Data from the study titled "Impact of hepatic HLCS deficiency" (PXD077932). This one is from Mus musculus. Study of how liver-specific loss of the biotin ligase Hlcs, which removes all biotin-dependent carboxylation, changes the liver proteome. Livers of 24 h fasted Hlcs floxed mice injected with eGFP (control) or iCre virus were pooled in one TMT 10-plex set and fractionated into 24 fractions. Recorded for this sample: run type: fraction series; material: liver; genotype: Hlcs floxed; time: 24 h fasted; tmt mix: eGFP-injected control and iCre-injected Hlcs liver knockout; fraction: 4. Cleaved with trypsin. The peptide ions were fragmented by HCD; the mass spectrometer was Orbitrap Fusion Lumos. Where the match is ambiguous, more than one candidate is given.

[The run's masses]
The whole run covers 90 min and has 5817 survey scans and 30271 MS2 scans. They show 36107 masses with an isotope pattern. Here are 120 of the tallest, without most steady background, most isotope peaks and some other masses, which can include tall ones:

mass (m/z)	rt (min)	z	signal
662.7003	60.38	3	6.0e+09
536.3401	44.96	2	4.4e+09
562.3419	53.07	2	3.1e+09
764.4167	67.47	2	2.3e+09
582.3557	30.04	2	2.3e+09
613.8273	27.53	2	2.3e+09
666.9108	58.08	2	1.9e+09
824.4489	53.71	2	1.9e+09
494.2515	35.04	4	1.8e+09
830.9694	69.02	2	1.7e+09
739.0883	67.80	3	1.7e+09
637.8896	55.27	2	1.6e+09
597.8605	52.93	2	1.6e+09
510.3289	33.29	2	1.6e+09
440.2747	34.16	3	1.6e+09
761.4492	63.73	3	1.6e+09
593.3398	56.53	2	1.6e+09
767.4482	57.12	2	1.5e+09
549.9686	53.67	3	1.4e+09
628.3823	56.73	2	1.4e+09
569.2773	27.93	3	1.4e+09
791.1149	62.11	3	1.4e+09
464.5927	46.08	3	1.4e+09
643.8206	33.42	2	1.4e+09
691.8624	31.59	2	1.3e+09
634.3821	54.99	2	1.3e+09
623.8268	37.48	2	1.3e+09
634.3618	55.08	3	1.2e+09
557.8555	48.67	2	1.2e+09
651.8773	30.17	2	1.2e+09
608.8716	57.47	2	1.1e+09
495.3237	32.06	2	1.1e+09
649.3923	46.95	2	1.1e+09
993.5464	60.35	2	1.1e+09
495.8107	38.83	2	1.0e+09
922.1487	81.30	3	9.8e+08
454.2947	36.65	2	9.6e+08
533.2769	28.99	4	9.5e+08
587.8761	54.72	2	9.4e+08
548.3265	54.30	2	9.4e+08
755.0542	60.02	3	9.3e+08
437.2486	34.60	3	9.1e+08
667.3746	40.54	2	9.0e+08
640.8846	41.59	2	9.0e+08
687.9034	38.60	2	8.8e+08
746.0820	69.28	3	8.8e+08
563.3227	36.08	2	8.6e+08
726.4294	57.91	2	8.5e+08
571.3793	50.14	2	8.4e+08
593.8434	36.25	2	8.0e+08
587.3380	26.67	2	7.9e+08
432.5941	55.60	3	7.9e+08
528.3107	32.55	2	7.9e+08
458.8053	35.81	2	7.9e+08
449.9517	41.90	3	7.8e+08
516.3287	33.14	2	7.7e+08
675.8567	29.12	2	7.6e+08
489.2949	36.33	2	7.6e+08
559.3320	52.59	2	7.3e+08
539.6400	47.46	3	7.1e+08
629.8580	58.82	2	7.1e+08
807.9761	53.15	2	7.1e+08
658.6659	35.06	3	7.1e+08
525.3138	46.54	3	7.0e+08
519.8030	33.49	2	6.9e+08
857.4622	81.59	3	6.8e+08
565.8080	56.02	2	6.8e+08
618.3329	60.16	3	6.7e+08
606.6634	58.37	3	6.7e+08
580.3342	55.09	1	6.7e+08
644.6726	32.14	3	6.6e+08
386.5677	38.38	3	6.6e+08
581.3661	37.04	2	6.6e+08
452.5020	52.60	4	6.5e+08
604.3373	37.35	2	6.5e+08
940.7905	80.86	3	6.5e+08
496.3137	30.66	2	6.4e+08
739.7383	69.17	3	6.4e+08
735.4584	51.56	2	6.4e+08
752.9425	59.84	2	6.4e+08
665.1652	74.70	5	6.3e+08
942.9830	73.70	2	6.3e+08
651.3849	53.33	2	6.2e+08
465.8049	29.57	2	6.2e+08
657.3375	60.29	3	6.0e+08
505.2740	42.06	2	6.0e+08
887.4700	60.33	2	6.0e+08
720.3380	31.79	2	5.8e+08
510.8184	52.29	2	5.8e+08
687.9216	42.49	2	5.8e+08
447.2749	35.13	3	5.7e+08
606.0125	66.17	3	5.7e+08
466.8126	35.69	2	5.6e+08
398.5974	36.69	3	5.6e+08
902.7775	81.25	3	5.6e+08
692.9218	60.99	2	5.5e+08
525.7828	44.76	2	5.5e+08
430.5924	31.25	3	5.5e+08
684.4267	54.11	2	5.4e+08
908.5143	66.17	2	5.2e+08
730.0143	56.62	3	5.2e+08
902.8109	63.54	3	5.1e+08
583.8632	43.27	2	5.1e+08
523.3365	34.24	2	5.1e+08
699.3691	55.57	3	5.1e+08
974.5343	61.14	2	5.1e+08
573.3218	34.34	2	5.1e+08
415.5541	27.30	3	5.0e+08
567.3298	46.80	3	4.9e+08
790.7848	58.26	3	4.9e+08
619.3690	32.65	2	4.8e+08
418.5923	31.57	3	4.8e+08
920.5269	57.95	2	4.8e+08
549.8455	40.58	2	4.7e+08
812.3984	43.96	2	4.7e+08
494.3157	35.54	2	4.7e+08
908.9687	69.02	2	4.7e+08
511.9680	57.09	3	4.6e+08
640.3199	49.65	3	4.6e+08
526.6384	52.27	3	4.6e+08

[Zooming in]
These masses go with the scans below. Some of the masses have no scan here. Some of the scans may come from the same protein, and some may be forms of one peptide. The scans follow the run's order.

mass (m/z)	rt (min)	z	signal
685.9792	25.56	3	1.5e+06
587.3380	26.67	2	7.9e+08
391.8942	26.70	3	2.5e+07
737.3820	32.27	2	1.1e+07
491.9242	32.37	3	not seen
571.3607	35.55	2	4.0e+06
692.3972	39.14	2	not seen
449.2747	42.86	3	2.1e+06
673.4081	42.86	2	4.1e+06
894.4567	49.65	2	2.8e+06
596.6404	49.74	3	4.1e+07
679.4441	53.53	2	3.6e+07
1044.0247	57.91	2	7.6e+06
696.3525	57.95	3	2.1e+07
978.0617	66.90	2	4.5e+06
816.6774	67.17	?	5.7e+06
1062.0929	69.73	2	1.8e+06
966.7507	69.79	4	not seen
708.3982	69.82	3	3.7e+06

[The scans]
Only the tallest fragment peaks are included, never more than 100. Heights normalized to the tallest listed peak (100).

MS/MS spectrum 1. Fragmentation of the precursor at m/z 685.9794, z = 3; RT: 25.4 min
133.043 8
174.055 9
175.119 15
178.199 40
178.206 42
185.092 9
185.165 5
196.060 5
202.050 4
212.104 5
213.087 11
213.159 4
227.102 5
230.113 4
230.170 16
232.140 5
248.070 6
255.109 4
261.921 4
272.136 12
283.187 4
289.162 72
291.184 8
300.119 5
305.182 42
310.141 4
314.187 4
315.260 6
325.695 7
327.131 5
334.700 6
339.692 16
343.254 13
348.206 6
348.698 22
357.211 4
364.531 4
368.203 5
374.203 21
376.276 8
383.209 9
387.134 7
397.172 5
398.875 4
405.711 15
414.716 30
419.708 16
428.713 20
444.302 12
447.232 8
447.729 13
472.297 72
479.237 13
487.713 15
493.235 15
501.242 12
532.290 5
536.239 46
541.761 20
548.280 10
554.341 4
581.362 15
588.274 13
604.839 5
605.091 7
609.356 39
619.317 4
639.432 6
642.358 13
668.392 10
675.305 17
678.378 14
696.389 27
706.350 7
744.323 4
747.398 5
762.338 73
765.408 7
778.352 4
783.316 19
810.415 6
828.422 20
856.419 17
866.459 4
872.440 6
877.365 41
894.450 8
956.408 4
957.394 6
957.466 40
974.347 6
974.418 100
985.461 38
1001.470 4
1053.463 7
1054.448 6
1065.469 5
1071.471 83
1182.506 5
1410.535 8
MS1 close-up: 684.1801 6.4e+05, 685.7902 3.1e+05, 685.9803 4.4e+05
Matches:
* [+229.1629]-LEHSC[+57.0215]EPPDSSSPDNR	very high
Ions assigned: 175.119 y1 | 289.162 y2 | 501.242 y4 | 588.274 y5 | 675.305 y6 | 762.338 y7 | 877.365 y8 | 974.418 y9 | 487.713 y9²⁺ | 1071.471 y10 | 536.239 y10²⁺ | 343.254 b1 | 472.297 b2 | 609.356 b3 | 305.182 b3²⁺ | 696.389 b4 | 348.698 b4²⁺ | 856.419 b5 | 428.713 b5²⁺ | 985.461 b6 | 493.235 b6²⁺ | 541.761 b7²⁺ | 778.352 b12²⁺ | 272.136 y2-NH3 | 744.323 y7-H2O | 956.408 y9-H2O | 957.394 y9-NH3 | 1053.463 y10-H2O | 1054.448 y10-NH3 | 1182.506 y11-H2O | 678.378 b4-H2O | 339.692 b4-H2O²⁺ | 419.708 b5-H2O²⁺ | 315.260 a1 | 444.302 a2 | 581.362 a3 | 668.392 a4 | 828.422 a5 | 957.466 a6 | 185.092 internal SP | 213.087 internal PD | 227.102 internal EP | 248.070 internal SC[+57.0215] | 300.119 internal PDS | 310.141 internal PPD | 327.131 internal PDN | 387.134 internal C[+57.0215]EP | 397.172 internal PPDS | 133.043 imm(C(cam)) | 230.170 intact tag

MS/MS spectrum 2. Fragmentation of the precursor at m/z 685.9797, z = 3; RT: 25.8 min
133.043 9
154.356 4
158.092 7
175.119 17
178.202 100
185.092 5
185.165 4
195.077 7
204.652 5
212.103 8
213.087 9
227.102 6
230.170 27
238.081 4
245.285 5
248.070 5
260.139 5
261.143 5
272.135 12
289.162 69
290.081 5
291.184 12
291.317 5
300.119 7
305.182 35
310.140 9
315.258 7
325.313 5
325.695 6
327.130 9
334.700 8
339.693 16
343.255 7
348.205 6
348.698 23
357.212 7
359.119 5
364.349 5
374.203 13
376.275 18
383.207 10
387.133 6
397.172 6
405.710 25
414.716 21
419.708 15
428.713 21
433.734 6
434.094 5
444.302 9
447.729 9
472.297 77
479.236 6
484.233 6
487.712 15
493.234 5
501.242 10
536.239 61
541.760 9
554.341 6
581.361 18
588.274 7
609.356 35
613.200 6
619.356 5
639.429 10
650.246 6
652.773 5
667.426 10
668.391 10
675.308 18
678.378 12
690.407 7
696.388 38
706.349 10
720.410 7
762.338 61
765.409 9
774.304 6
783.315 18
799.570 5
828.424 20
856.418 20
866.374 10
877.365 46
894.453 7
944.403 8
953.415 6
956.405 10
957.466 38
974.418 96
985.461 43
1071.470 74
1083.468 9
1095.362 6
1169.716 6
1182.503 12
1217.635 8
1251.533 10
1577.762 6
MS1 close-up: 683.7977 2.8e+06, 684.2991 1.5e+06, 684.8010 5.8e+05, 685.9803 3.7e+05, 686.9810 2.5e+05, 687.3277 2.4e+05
The same precursor as scan 1 and at about the same time. Recurring here: scan 1's y5, y6, y7, y8, y9, y9²⁺, y10 and y10²⁺.
Matches:
* [+229.1629]-LEHSC[+57.0215]EPPDSSSPDNR	very high
Ions assigned: 175.119 y1 | 289.162 y2 | 501.242 y4 | 588.274 y5 | 675.308 y6 | 762.338 y7 | 877.365 y8 | 974.418 y9 | 487.712 y9²⁺ | 1071.470 y10 | 536.239 y10²⁺ | 343.255 b1 | 472.297 b2 | 609.356 b3 | 305.182 b3²⁺ | 696.388 b4 | 348.698 b4²⁺ | 856.418 b5 | 428.713 b5²⁺ | 985.461 b6 | 493.234 b6²⁺ | 541.760 b7²⁺ | 158.092 y1-NH3 | 272.135 y2-NH3 | 956.405 y9-H2O | 1182.503 y11-H2O | 678.378 b4-H2O | 339.693 b4-H2O²⁺ | 419.708 b5-H2O²⁺ | 484.233 b6-H2O²⁺ | 315.258 a1 | 444.302 a2 | 581.361 a3 | 668.391 a4 | 828.424 a5 | 957.466 a6 | 185.092 internal SP | 213.087 internal PD | 227.102 internal EP | 248.070 internal SC[+57.0215] | 290.081 internal C[+57.0215]E | 300.119 internal PDS | 310.140 internal PPD | 327.130 internal PDN | 387.133 internal C[+57.0215]EP | 397.172 internal PPDS | 133.043 imm(C(cam)) | 230.170 intact tag

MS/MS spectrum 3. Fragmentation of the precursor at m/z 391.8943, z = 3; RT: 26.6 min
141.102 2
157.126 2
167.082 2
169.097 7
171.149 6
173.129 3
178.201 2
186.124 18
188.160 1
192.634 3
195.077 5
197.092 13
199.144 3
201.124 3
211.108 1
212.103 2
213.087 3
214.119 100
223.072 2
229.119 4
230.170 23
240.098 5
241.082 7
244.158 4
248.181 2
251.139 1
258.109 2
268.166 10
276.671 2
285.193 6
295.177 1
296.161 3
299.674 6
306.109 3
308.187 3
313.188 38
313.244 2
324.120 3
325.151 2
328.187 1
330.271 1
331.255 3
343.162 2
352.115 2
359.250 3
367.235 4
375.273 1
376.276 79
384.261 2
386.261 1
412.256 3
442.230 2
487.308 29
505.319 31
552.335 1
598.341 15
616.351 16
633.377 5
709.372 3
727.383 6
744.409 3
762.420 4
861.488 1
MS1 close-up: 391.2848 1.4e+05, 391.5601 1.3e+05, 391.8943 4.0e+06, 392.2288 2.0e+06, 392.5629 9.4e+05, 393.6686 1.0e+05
Matches:
* VNVVEQEK[+229.1629]	very high
Ions assigned: 376.276 y1 | 505.319 y2 | 633.377 y3 | 762.420 y4 | 861.488 y5 | 214.119 b2 | 313.188 b3 | 412.256 b4 | 359.250 y1-NH3 | 487.308 y2-H2O | 244.158 y2-H2O²⁺ | 616.351 y3-NH3 | 308.187 y3-H2O²⁺ | 744.409 y4-H2O | 197.092 b2-NH3 | 295.177 b3-H2O | 296.161 b3-NH3 | 186.124 a2 | 285.193 a3 | 384.261 a4 | 171.149 internal VV-CO | 199.144 internal VV | 201.124 internal VE-CO | 211.108 internal VE-H2O | 229.119 internal VE | 240.098 internal EQ-H2O | 258.109 internal EQ | 328.187 internal VVE | 442.230 internal NVVE | 230.170 intact tag

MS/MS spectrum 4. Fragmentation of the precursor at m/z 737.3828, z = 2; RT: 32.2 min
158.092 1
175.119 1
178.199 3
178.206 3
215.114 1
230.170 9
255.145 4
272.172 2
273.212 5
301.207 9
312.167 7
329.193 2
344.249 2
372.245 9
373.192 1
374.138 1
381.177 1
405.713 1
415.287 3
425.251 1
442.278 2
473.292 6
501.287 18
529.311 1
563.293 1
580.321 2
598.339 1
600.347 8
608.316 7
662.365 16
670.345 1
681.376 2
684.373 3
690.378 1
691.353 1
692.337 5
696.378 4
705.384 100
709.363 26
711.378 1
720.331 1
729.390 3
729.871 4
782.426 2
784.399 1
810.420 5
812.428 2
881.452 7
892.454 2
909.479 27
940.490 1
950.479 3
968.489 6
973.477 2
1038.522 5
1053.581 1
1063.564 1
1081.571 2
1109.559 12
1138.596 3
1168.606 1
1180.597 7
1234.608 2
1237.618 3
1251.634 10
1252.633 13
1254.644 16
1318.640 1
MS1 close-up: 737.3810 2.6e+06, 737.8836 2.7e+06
Matches:
* [+229.1629]-AAEPM[+15.9949]EASLGPR	very high
Ions assigned: 175.119 y1 | 272.172 y2 | 329.193 y3 | 442.278 y4 | 529.311 y5 | 600.347 y6 | 729.390 y7 | 973.477 y9 | 301.207 b1 | 372.245 b2 | 501.287 b3 | 598.339 b4 | 158.092 y1-NH3 | 255.145 y2-NH3 | 312.167 y3-NH3 | 425.251 y4-NH3 | 711.378 y7-H2O | 812.428 y8-CH4SO | 909.479 y9-CH4SO | 1038.522 y10-CH4SO | 1109.559 y11-CH4SO | 681.376 b5-CH4SO | 810.420 b6-CH4SO | 881.452 b7-CH4SO | 968.489 b8-CH4SO | 1081.571 b9-CH4SO | 1138.596 b10-CH4SO | 273.212 a1 | 344.249 a2 | 473.292 a3 | 705.384 precursor-CH4SO²⁺ | 374.138 internal EPM[+15.9949] | 230.170 intact tag

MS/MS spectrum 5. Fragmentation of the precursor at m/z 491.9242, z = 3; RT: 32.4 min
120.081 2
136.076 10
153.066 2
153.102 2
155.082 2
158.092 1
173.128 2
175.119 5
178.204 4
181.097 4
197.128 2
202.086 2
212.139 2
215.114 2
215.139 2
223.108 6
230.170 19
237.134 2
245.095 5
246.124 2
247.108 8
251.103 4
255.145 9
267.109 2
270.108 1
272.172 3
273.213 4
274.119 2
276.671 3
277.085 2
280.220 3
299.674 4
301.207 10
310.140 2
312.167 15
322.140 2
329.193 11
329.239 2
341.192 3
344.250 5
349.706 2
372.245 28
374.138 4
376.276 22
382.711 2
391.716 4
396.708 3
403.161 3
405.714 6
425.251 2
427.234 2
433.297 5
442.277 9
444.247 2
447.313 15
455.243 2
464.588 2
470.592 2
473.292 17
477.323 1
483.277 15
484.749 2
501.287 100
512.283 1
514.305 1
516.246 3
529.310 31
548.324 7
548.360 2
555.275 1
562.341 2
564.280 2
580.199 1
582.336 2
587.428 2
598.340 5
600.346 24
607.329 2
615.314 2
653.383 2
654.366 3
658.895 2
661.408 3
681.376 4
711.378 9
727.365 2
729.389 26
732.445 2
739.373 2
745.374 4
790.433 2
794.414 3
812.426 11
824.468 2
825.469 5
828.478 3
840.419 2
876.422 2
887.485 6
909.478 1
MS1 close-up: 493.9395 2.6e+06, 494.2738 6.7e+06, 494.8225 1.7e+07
The same neutral mass as scan 4, in a different charge state and at about the same time. Recurring here: that scan's b4, y1, y2, y3, y4, y5, y6 and y7.
Matches:
* [+229.1629]-AAEPM[+15.9949]EASLGPR	very high
Ions assigned: 175.119 y1 | 272.172 y2 | 329.193 y3 | 442.277 y4 | 529.310 y5 | 600.346 y6 | 729.389 y7 | 876.422 y8 | 301.207 b1 | 372.245 b2 | 501.287 b3 | 598.340 b4 | 745.374 b5 | 158.092 y1-NH3 | 255.145 y2-NH3 | 312.167 y3-NH3 | 425.251 y4-NH3 | 512.283 y5-NH3 | 582.336 y6-H2O | 711.378 y7-H2O | 812.426 y8-CH4SO | 909.478 y9-CH4SO | 483.277 b3-H2O | 681.376 b5-CH4SO | 727.365 b5-H2O | 273.213 a1 | 344.250 a2 | 473.292 a3 | 470.592 precursor-CH4SO³⁺ | 155.082 internal GP | 245.095 internal PM[+15.9949] | 277.085 internal M[+15.9949]E | 374.138 internal EPM[+15.9949] | 230.170 intact tag

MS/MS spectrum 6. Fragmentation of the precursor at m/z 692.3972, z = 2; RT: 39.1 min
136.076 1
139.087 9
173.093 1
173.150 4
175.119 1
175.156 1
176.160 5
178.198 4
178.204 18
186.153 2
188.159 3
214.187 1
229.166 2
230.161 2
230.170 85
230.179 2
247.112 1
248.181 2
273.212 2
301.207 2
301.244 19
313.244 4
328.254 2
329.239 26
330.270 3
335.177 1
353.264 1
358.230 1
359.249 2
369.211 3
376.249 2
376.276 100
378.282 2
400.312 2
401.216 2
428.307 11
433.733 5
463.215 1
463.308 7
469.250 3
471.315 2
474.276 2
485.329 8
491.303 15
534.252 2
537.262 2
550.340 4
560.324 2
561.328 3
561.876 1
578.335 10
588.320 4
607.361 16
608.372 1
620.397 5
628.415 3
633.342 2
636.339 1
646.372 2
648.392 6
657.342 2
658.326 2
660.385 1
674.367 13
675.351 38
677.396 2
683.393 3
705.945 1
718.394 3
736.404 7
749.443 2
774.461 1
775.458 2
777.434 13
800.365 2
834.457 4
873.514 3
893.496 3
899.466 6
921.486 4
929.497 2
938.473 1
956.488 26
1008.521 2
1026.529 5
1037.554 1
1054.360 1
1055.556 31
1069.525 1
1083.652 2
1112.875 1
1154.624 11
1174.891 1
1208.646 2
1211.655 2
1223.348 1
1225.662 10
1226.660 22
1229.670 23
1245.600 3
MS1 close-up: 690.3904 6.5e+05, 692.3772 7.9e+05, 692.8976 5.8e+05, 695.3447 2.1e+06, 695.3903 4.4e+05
Matches:
* [+229.1629]-VVGYEGSSK[+229.1629]	very high
Ions assigned: 376.276 y1 | 463.308 y2 | 550.340 y3 | 607.361 y4 | 736.404 y5 | 899.466 y6 | 956.488 y7 | 1055.556 y8 | 329.239 b1 | 428.307 b2 | 485.329 b3 | 648.392 b4 | 777.434 b5 | 834.457 b6 | 921.486 b7 | 1008.521 b8 | 359.249 y1-NH3 | 718.394 y5-H2O | 938.473 y7-H2O | 1037.554 y8-H2O | 301.244 a1 | 400.312 a2 | 620.397 a4 | 749.443 a5 | 893.496 a7 | 683.393 precursor-H2O²⁺ | 136.076 imm(Y) | 230.170 intact tag

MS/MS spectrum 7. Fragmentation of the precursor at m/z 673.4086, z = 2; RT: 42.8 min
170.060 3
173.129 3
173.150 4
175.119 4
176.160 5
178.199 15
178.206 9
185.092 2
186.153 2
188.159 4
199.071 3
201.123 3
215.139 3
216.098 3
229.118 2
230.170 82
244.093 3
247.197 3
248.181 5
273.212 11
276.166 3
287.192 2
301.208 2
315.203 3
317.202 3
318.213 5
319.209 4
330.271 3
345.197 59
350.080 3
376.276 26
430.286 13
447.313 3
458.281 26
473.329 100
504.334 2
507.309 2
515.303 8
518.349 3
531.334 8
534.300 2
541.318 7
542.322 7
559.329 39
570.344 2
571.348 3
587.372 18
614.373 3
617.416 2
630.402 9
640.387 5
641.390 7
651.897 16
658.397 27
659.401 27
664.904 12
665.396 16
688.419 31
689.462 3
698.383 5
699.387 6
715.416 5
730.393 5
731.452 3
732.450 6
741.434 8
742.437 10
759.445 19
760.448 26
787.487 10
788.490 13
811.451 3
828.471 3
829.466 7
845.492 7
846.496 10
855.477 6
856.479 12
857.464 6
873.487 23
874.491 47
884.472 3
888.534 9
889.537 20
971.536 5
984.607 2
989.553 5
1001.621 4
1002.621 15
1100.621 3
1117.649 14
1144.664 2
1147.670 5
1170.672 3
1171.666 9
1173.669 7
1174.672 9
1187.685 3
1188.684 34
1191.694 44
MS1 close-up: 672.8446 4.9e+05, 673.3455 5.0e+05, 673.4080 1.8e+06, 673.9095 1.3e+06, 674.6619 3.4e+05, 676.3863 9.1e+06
Matches:
* [+229.1629]-DLTVTNPK[+229.1629]	very high
Ions assigned: 376.276 y1 | 473.329 y2 | 587.372 y3 | 688.419 y4 | 787.487 y5 | 888.534 y6 | 1001.621 y7 | 345.197 b1 | 458.281 b2 | 559.329 b3 | 658.397 b4 | 759.445 b5 | 873.487 b6 | 570.344 y3-NH3 | 541.318 b3-H2O | 640.387 b4-H2O | 741.434 b5-H2O | 855.477 b6-H2O | 317.202 a1 | 430.286 a2 | 531.334 a3 | 630.402 a4 | 731.452 a5 | 845.492 a6 | 173.129 internal TV-CO | 201.123 internal TV | 215.139 internal LT | 216.098 internal TN | 230.170 intact tag

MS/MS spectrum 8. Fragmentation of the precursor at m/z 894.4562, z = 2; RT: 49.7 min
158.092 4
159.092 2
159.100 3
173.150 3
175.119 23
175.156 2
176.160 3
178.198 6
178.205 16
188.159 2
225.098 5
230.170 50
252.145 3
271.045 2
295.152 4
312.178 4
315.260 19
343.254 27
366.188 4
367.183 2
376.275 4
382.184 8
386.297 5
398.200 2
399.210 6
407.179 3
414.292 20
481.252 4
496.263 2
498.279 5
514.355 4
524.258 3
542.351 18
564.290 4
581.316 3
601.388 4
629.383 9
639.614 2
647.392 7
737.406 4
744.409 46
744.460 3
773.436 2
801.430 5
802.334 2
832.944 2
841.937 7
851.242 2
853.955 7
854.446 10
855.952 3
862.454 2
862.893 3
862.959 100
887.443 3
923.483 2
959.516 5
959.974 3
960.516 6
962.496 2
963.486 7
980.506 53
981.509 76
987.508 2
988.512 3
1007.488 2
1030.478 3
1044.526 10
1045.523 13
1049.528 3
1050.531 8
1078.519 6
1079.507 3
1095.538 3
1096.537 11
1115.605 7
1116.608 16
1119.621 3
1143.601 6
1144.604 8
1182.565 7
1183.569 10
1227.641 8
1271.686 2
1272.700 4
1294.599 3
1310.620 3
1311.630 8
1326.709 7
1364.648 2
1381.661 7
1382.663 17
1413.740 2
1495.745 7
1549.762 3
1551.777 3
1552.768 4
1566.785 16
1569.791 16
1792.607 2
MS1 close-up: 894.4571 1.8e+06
Matches:
* [+229.1629]-LAQSN[+0.9840]GWGVM[+15.9949]VSHR	very high
Ions assigned: 175.119 y1 | 312.178 y2 | 399.210 y3 | 498.279 y4 | 343.254 b1 | 414.292 b2 | 542.351 b3 | 629.383 b4 | 744.409 b5 | 801.430 b6 | 987.508 b7 | 1044.526 b8 | 1143.601 b9 | 158.092 y1-NH3 | 295.152 y2-NH3 | 382.184 y3-NH3 | 481.252 y4-NH3 | 581.316 y5-CH4SO | 737.406 y7-CH4SO | 923.483 y8-CH4SO | 980.506 y9-CH4SO | 1095.538 y10-CH4SO | 1182.565 y11-CH4SO | 1310.620 y12-CH4SO | 1381.661 y13-CH4SO | 315.260 a1 | 386.297 a2 | 514.355 a3 | 601.388 a4 | 773.436 a6 | 959.516 a7 | 1115.605 a9 | 862.454 precursor-CH4SO²⁺ | 159.092 imm(W) | 230.170 intact tag | 960.516 a7 13C | 1144.604 b9 13C | 1183.569 y11-CH4SO 13C

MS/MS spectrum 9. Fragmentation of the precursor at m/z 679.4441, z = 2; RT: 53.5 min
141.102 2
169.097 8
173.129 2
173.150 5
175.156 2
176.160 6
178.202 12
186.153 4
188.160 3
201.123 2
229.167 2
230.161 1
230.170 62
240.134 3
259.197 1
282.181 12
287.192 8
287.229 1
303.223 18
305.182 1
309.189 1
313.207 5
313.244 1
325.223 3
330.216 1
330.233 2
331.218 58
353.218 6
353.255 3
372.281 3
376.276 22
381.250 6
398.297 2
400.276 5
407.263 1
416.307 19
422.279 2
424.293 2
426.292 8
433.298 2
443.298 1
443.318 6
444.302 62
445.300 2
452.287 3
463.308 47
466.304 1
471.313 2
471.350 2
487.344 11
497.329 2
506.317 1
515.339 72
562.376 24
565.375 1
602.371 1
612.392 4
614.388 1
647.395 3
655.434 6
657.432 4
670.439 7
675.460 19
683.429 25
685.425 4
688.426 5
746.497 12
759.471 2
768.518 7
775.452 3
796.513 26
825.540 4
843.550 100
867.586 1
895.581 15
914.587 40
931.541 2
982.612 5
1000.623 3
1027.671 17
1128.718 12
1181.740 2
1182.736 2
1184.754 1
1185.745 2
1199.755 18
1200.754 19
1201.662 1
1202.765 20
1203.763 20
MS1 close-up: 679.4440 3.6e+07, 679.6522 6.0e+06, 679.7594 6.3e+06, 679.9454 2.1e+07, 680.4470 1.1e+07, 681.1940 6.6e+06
Matches:
* [+229.1629]-TIAPALVSK[+229.1629]	very high
Ions assigned: 376.276 y1 | 463.308 y2 | 562.376 y3 | 675.460 y4 | 746.497 y5 | 843.550 y6 | 422.279 y6²⁺ | 914.587 y7 | 1027.671 y8 | 331.218 b1 | 444.302 b2 | 515.339 b3 | 612.392 b4 | 683.429 b5 | 796.513 b6 | 895.581 b7 | 982.612 b8 | 445.300 y2-H2O | 825.540 y6-H2O | 426.292 b2-H2O | 497.329 b3-H2O | 303.223 a1 | 416.307 a2 | 487.344 a3 | 655.434 a5 | 768.518 a6 | 867.586 a7 | 670.439 precursor-H2O²⁺ | 141.102 internal AP-CO | 169.097 internal AP | 240.134 internal APA | 282.181 internal IAP | 353.218 internal IAPA | 381.250 internal PALV | 230.170 intact tag

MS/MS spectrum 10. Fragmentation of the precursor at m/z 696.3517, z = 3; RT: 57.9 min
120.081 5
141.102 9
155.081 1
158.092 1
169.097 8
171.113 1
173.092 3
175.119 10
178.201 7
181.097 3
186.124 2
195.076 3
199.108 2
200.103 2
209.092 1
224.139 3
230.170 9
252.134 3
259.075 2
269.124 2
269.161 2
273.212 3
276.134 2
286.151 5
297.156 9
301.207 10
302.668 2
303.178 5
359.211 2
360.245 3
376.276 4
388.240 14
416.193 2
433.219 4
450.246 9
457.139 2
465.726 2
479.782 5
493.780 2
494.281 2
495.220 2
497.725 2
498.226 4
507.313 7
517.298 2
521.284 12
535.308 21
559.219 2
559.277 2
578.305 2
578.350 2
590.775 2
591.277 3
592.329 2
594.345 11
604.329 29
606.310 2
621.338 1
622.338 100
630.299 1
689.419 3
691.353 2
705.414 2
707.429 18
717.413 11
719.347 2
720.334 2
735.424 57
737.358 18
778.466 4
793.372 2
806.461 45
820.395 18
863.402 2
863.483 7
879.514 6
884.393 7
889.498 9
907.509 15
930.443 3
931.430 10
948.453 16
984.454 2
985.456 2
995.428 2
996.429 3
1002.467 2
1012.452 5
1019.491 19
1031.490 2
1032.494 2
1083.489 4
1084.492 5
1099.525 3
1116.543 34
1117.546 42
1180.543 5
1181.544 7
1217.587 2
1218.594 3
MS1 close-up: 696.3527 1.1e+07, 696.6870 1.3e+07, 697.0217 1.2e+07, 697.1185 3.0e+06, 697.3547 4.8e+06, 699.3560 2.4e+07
Matches:
* [+229.1629]-ASFSLATPAQM[+15.9949]DTAFQR	high
Ions assigned: 175.119 y1 | 303.178 y2 | 450.246 y3 | 521.284 y4 | 737.358 y6 | 884.393 y7 | 1012.452 y8 | 1083.489 y9 | 1180.543 y10 | 590.775 y10²⁺ | 301.207 b1 | 388.240 b2 | 535.308 b3 | 622.338 b4 | 735.424 b5 | 806.461 b6 | 907.509 b7 | 158.092 y1-NH3 | 286.151 y2-NH3 | 433.219 y3-NH3 | 719.347 y6-H2O | 720.334 y6-NH3 | 820.395 y7-CH4SO | 948.453 y8-CH4SO | 995.428 y8-NH3 | 497.725 y8-H2O²⁺ | 1019.491 y9-CH4SO | 1116.543 y10-CH4SO | 1217.587 y11-CH4SO | 517.298 b3-H2O | 604.329 b4-H2O | 717.413 b5-H2O | 889.498 b7-H2O | 273.212 a1 | 360.245 a2 | 507.313 a3 | 594.345 a4 | 707.429 a5 | 778.466 a6 | 879.514 a7 | 141.102 internal PA-CO | 155.081 internal AT-H2O | 169.097 internal PA | 171.113 internal TP-CO | 173.092 internal AT | 181.097 internal TP-H2O | 199.108 internal TP | 200.103 internal AQ | 276.134 internal FQ | 297.156 internal PAQ | 559.219 internal PAQM[+15.9949]D | 120.081 imm(F) | 230.170 intact tag | 996.429 y8-NH3 13C | 1084.492 y9 13C | 1117.546 y10-CH4SO 13C | 1181.544 y10 13C

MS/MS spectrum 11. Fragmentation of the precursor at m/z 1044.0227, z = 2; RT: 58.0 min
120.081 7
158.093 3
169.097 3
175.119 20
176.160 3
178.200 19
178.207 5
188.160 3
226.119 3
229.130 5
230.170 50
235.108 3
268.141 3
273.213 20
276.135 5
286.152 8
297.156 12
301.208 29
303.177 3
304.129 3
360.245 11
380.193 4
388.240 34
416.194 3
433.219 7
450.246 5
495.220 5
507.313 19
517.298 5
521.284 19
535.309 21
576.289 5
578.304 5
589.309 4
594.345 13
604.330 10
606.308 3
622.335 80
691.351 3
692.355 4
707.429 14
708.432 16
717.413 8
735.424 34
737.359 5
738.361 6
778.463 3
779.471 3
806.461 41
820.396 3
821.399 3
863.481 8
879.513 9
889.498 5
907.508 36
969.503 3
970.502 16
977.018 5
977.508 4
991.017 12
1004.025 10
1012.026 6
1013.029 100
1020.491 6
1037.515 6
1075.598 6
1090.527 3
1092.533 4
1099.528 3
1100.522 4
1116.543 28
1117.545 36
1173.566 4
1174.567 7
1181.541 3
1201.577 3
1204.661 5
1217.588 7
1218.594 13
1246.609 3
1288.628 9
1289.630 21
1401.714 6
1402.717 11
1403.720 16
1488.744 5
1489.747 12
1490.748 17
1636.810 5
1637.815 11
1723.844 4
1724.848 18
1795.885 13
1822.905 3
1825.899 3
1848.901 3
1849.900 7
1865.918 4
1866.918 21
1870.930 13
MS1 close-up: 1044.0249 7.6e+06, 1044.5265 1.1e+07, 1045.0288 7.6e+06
The same neutral mass as scan 10, in a different charge state and at about the same time. Shared peaks include that scan's b5, b6, b7, y1, y2, y3, y4 and y6.
Matches:
* [+229.1629]-ASFSLATPAQM[+15.9949]DTAFQR	high
Ions assigned: 175.119 y1 | 303.177 y2 | 450.246 y3 | 521.284 y4 | 737.359 y6 | 301.208 b1 | 388.240 b2 | 535.309 b3 | 622.335 b4 | 735.424 b5 | 806.461 b6 | 907.508 b7 | 1075.598 b9 | 1637.815 b14 | 158.093 y1-NH3 | 286.152 y2-NH3 | 433.219 y3-NH3 | 820.396 y7-CH4SO | 1116.543 y10-CH4SO | 1217.588 y11-CH4SO | 1288.628 y12-CH4SO | 1401.714 y13-CH4SO | 1488.744 y14-CH4SO | 517.298 b3-H2O | 604.330 b4-H2O | 717.413 b5-H2O | 889.498 b7-H2O | 273.213 a1 | 360.245 a2 | 507.313 a3 | 594.345 a4 | 707.429 a5 | 778.463 a6 | 879.513 a7 | 1012.026 precursor-CH4SO²⁺ | 297.156 internal PAQ | 120.081 imm(F) | 230.170 intact tag | 779.471 a6 13C | 821.399 y7-CH4SO 13C | 1117.545 y10-CH4SO 13C

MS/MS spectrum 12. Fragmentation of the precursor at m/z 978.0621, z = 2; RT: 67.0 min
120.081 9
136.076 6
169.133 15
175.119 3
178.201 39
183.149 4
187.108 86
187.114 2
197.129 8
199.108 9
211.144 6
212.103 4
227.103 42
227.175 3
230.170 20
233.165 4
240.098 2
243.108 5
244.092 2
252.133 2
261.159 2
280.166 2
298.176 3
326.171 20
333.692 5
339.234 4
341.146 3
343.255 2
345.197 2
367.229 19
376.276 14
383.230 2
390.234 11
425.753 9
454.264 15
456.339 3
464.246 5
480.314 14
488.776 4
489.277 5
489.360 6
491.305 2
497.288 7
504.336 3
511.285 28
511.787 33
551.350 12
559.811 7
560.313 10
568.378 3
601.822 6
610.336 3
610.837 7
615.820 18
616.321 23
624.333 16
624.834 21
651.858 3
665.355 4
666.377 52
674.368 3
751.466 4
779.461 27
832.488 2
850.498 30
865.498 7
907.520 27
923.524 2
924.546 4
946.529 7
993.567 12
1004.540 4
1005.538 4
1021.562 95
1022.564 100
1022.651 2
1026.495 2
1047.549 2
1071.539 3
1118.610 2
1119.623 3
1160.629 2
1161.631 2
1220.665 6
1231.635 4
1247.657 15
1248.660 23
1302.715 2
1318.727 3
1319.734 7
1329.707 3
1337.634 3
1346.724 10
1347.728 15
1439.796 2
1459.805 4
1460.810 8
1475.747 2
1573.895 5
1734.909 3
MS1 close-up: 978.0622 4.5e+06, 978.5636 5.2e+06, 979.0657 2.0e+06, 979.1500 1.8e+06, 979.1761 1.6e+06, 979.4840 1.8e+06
Matches:
* [+229.1629]-HIADLAGNPEVILPVPA	very high
Ions assigned: 187.108 y2 | 383.230 y4 | 367.229 b1 | 480.314 b2 | 551.350 b3 | 666.377 b4 | 779.461 b5 | 850.498 b6 | 907.520 b7 | 1021.562 b8 | 511.285 b8²⁺ | 1118.610 b9 | 559.811 b9²⁺ | 1247.657 b10 | 624.333 b10²⁺ | 1346.724 b11 | 1459.805 b12 | 832.488 b6-H2O | 1004.540 b8-NH3 | 615.820 b10-NH3²⁺ | 1329.707 b11-NH3 | 665.355 b11-NH3²⁺ | 339.234 a1 | 751.466 a5 | 993.567 a8 | 1318.727 a11 | 169.133 internal PV-CO | 183.149 internal LP-CO | 197.129 internal PV | 199.108 internal PE-CO | 211.144 internal LP | 212.103 internal NP | 227.103 internal PE | 227.175 internal IL | 243.108 internal AGN | 326.171 internal PEV | 341.146 internal NPE | 230.170 intact tag | 511.787 b8²⁺ 13C | 560.313 b9²⁺ 13C | 616.321 b10-NH3²⁺ 13C | 624.834 b10²⁺ 13C | 1005.538 b8-NH3 13C | 1022.564 b8 13C | 1347.728 b11 13C

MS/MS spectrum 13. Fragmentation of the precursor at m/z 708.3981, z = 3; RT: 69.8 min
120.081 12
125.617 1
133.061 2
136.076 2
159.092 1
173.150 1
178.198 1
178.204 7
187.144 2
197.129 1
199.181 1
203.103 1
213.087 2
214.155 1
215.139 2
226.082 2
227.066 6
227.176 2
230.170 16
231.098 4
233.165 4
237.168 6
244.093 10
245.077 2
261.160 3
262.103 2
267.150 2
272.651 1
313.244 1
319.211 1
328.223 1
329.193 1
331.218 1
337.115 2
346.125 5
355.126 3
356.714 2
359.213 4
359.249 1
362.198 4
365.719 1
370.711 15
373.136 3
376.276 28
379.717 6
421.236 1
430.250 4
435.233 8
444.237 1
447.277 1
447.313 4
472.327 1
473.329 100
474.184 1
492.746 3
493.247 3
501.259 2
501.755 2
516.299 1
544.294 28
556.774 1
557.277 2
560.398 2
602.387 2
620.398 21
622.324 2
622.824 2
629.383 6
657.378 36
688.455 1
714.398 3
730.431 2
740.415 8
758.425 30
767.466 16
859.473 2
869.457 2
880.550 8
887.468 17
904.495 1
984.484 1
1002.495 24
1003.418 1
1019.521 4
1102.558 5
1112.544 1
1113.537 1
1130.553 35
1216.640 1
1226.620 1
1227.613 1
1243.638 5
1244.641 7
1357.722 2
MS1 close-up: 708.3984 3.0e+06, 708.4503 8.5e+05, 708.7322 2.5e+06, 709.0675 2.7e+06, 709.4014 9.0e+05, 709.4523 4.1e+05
Matches:
* [+229.1629]-EANLTEDQILFFPK[+229.1629]	very high
Ions assigned: 376.276 y1 | 473.329 y2 | 237.168 y2²⁺ | 620.398 y3 | 767.466 y4 | 880.550 y5 | 359.213 b1 | 430.250 b2 | 544.294 b3 | 657.378 b4 | 758.425 b5 | 887.468 b6 | 1002.495 b7 | 1130.553 b8 | 1243.638 b9 | 359.249 y1-NH3 | 602.387 y3-H2O | 740.415 b5-H2O | 869.457 b6-H2O | 984.484 b7-H2O | 1112.544 b8-H2O | 1113.537 b8-NH3 | 1226.620 b9-NH3 | 331.218 a1 | 516.299 a3 | 629.383 a4 | 730.431 a5 | 859.473 a6 | 1102.558 a8 | 187.144 internal LT-CO | 197.129 internal LT-H2O | 199.181 internal IL-CO | 203.103 internal TE-CO | 213.087 internal TE-H2O | 215.139 internal LT | 227.066 internal ED-H2O | 227.176 internal IL | 231.098 internal TE | 233.165 internal LF-CO | 244.093 internal DQ | 245.077 internal ED | 261.160 internal LF | 346.125 internal TED | 355.126 internal EDQ-H2O | 373.136 internal EDQ | 474.184 internal TEDQ | 120.081 imm(F) | 230.170 intact tag | 1227.613 b9-NH3 13C

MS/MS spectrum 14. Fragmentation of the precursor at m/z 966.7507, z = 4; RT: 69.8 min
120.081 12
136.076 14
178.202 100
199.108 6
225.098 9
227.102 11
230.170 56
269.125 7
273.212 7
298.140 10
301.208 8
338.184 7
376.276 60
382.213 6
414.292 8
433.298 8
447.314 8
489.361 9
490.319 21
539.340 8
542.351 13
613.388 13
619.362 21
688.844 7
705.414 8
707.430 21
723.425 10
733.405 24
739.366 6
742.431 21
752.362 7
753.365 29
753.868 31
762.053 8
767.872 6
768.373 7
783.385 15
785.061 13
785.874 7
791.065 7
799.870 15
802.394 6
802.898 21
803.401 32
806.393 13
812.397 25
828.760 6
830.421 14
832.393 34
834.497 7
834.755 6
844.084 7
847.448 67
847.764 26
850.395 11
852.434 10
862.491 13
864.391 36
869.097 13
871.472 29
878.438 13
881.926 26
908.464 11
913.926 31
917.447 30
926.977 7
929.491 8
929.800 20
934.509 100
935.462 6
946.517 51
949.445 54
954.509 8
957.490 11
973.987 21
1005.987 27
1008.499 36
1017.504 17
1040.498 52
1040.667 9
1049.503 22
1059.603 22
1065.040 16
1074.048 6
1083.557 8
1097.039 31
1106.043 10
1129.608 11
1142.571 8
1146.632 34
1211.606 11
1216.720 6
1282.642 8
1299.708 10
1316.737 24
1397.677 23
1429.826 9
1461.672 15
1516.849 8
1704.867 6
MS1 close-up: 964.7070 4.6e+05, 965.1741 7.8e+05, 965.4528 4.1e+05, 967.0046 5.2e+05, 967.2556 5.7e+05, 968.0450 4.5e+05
Matches:
* [+229.1629]-ALQAEEM[+15.9949]EQADHEVALSLHSLGLSLVNNENK[+229.1629]	very high
Ions assigned: 376.276 y1 | 490.319 y2 | 619.362 y3 | 733.405 y4 | 847.448 y5 | 946.517 y6 | 1059.603 y7 | 1146.632 y8 | 1316.737 y10 | 1429.826 y11 | 1516.849 y12 | 301.208 b1 | 414.292 b2 | 542.351 b3 | 613.388 b4 | 742.431 b5 | 871.472 b6 | 1461.672 b11 | 799.870 b12²⁺ | 864.391 b13²⁺ | 913.926 b14²⁺ | 949.445 b15²⁺ | 1005.987 b16²⁺ | 1049.503 b17²⁺ | 1106.043 b18²⁺ | 783.385 b19³⁺ | 812.397 b20³⁺ | 869.097 b22³⁺ | 830.421 y5-NH3 | 929.491 y6-NH3 | 1129.608 y8-NH3 | 1299.708 y10-NH3 | 954.509 b7-CH4SO | 1083.557 b8-CH4SO | 1211.606 b9-CH4SO | 1282.642 b10-CH4SO | 1397.677 b11-CH4SO | 1040.498 b17-H2O²⁺ | 1097.039 b18-H2O²⁺ | 273.212 a1 | 225.098 internal HS | 338.184 internal SLH | 230.170 intact tag

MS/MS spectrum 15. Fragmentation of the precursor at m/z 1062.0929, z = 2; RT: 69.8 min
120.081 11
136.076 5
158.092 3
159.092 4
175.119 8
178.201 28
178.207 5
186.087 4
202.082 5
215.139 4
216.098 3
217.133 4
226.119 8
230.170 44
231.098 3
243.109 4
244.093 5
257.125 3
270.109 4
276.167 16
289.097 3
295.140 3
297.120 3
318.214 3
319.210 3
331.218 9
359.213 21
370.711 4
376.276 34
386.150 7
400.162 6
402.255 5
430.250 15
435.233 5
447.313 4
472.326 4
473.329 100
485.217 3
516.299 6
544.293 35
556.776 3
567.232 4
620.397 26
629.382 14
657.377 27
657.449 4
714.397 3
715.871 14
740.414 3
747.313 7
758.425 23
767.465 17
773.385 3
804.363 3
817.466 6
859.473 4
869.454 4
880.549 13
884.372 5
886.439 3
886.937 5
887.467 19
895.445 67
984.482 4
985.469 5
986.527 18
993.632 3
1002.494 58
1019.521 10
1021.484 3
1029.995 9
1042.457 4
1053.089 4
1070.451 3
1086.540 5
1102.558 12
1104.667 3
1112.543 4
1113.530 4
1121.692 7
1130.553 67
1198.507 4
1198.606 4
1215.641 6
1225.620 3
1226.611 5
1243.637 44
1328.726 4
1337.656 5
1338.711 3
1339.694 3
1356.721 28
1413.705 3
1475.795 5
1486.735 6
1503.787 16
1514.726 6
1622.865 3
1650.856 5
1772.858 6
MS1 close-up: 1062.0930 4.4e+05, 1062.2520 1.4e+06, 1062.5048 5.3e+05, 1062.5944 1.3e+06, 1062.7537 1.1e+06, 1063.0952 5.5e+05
The same neutral mass as scan 13, in a different charge state and at about the same time. Recurring here: that scan's b7, b8, b9, y1, y2, y3, y4 and y5.
Matches:
* [+229.1629]-EANLTEDQILFFPK[+229.1629]	very high
Ions assigned: 376.276 y1 | 473.329 y2 | 620.397 y3 | 767.465 y4 | 880.549 y5 | 993.632 y6 | 1121.692 y7 | 359.213 b1 | 430.250 b2 | 544.293 b3 | 657.377 b4 | 758.425 b5 | 887.467 b6 | 1002.494 b7 | 1130.553 b8 | 1243.637 b9 | 1356.721 b10 | 1503.787 b11 | 1650.856 b12 | 1104.667 y7-NH3 | 740.414 b5-H2O | 869.454 b6-H2O | 984.482 b7-H2O | 985.469 b7-NH3 | 1112.543 b8-H2O | 1113.530 b8-NH3 | 1225.620 b9-H2O | 1226.611 b9-NH3 | 1338.711 b10-H2O | 1339.694 b10-NH3 | 331.218 a1 | 402.255 a2 | 516.299 a3 | 629.382 a4 | 859.473 a6 | 1102.558 a8 | 1215.641 a9 | 1328.726 a10 | 1475.795 a11 | 1622.865 a12 | 1053.089 precursor-H2O²⁺ | 158.092 internal AN-CO | 186.087 internal AN | 215.139 internal LT | 216.098 internal DQ-CO | 231.098 internal TE | 244.093 internal DQ | 120.081 imm(F) | 230.170 intact tag

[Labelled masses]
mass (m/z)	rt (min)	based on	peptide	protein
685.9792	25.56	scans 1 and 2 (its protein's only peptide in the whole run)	[+229.1629]-LEHSC[+57.0215]EPPDSSSPDNR	Irak4 (rests on one peptide)
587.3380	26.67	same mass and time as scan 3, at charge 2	VNVVEQEK[+229.1629]	Eno1
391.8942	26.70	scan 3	VNVVEQEK[+229.1629]	Eno1
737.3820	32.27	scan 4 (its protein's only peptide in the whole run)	[+229.1629]-AAEPM[+15.9949]EASLGPR	Txndc15 (rests on one peptide)
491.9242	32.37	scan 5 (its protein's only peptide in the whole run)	[+229.1629]-AAEPM[+15.9949]EASLGPR	Txndc15 (rests on one peptide)
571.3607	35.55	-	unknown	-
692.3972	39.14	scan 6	[+229.1629]-VVGYEGSSK[+229.1629]	Vps13c
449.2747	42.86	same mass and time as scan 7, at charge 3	[+229.1629]-DLTVTNPK[+229.1629]	Eno1 (or a close relative)
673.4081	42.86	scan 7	[+229.1629]-DLTVTNPK[+229.1629]	Eno1 (or a close relative)
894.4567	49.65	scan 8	[+229.1629]-LAQSN[+0.9840]GWGVM[+15.9949]VSHR	Eno1 (or a close relative)
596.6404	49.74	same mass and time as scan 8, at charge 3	[+229.1629]-LAQSN[+0.9840]GWGVM[+15.9949]VSHR	Eno1 (or a close relative)
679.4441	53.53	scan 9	[+229.1629]-TIAPALVSK[+229.1629]	Eno1
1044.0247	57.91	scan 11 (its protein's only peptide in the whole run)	[+229.1629]-ASFSLATPAQM[+15.9949]DTAFQR	Aadat (rests on one peptide)
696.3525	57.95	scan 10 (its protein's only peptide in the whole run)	[+229.1629]-ASFSLATPAQM[+15.9949]DTAFQR	Aadat (rests on one peptide)
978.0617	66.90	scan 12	[+229.1629]-HIADLAGNPEVILPVPA	Eno1
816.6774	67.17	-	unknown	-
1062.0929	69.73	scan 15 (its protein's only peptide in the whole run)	[+229.1629]-EANLTEDQILFFPK[+229.1629]	C8g (rests on one peptide)
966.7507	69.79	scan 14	[+229.1629]-ALQAEEM[+15.9949]EQADHEVALSLHSLGLSLVNNENK[+229.1629]	Vps13c
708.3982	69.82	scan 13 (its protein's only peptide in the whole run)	[+229.1629]-EANLTEDQILFFPK[+229.1629]	C8g (rests on one peptide)

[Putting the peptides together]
- Scans 3, 7, 8, 9 and 12: 5 peptides of Alpha-enolase (Eno1, P17182). These scans cover residues 72-80, 82-89, 133-149, 319-326 and 359-372 of its 434 residues. 2 of the peptides could also come from a close relative.
- Scans 6 and 14: 2 peptides of Intermembrane lipid transfer protein VPS13C (Vps13c, Q8BX70). These scans cover residues 2917-2925 and 3069-3099 of its 3748 residues.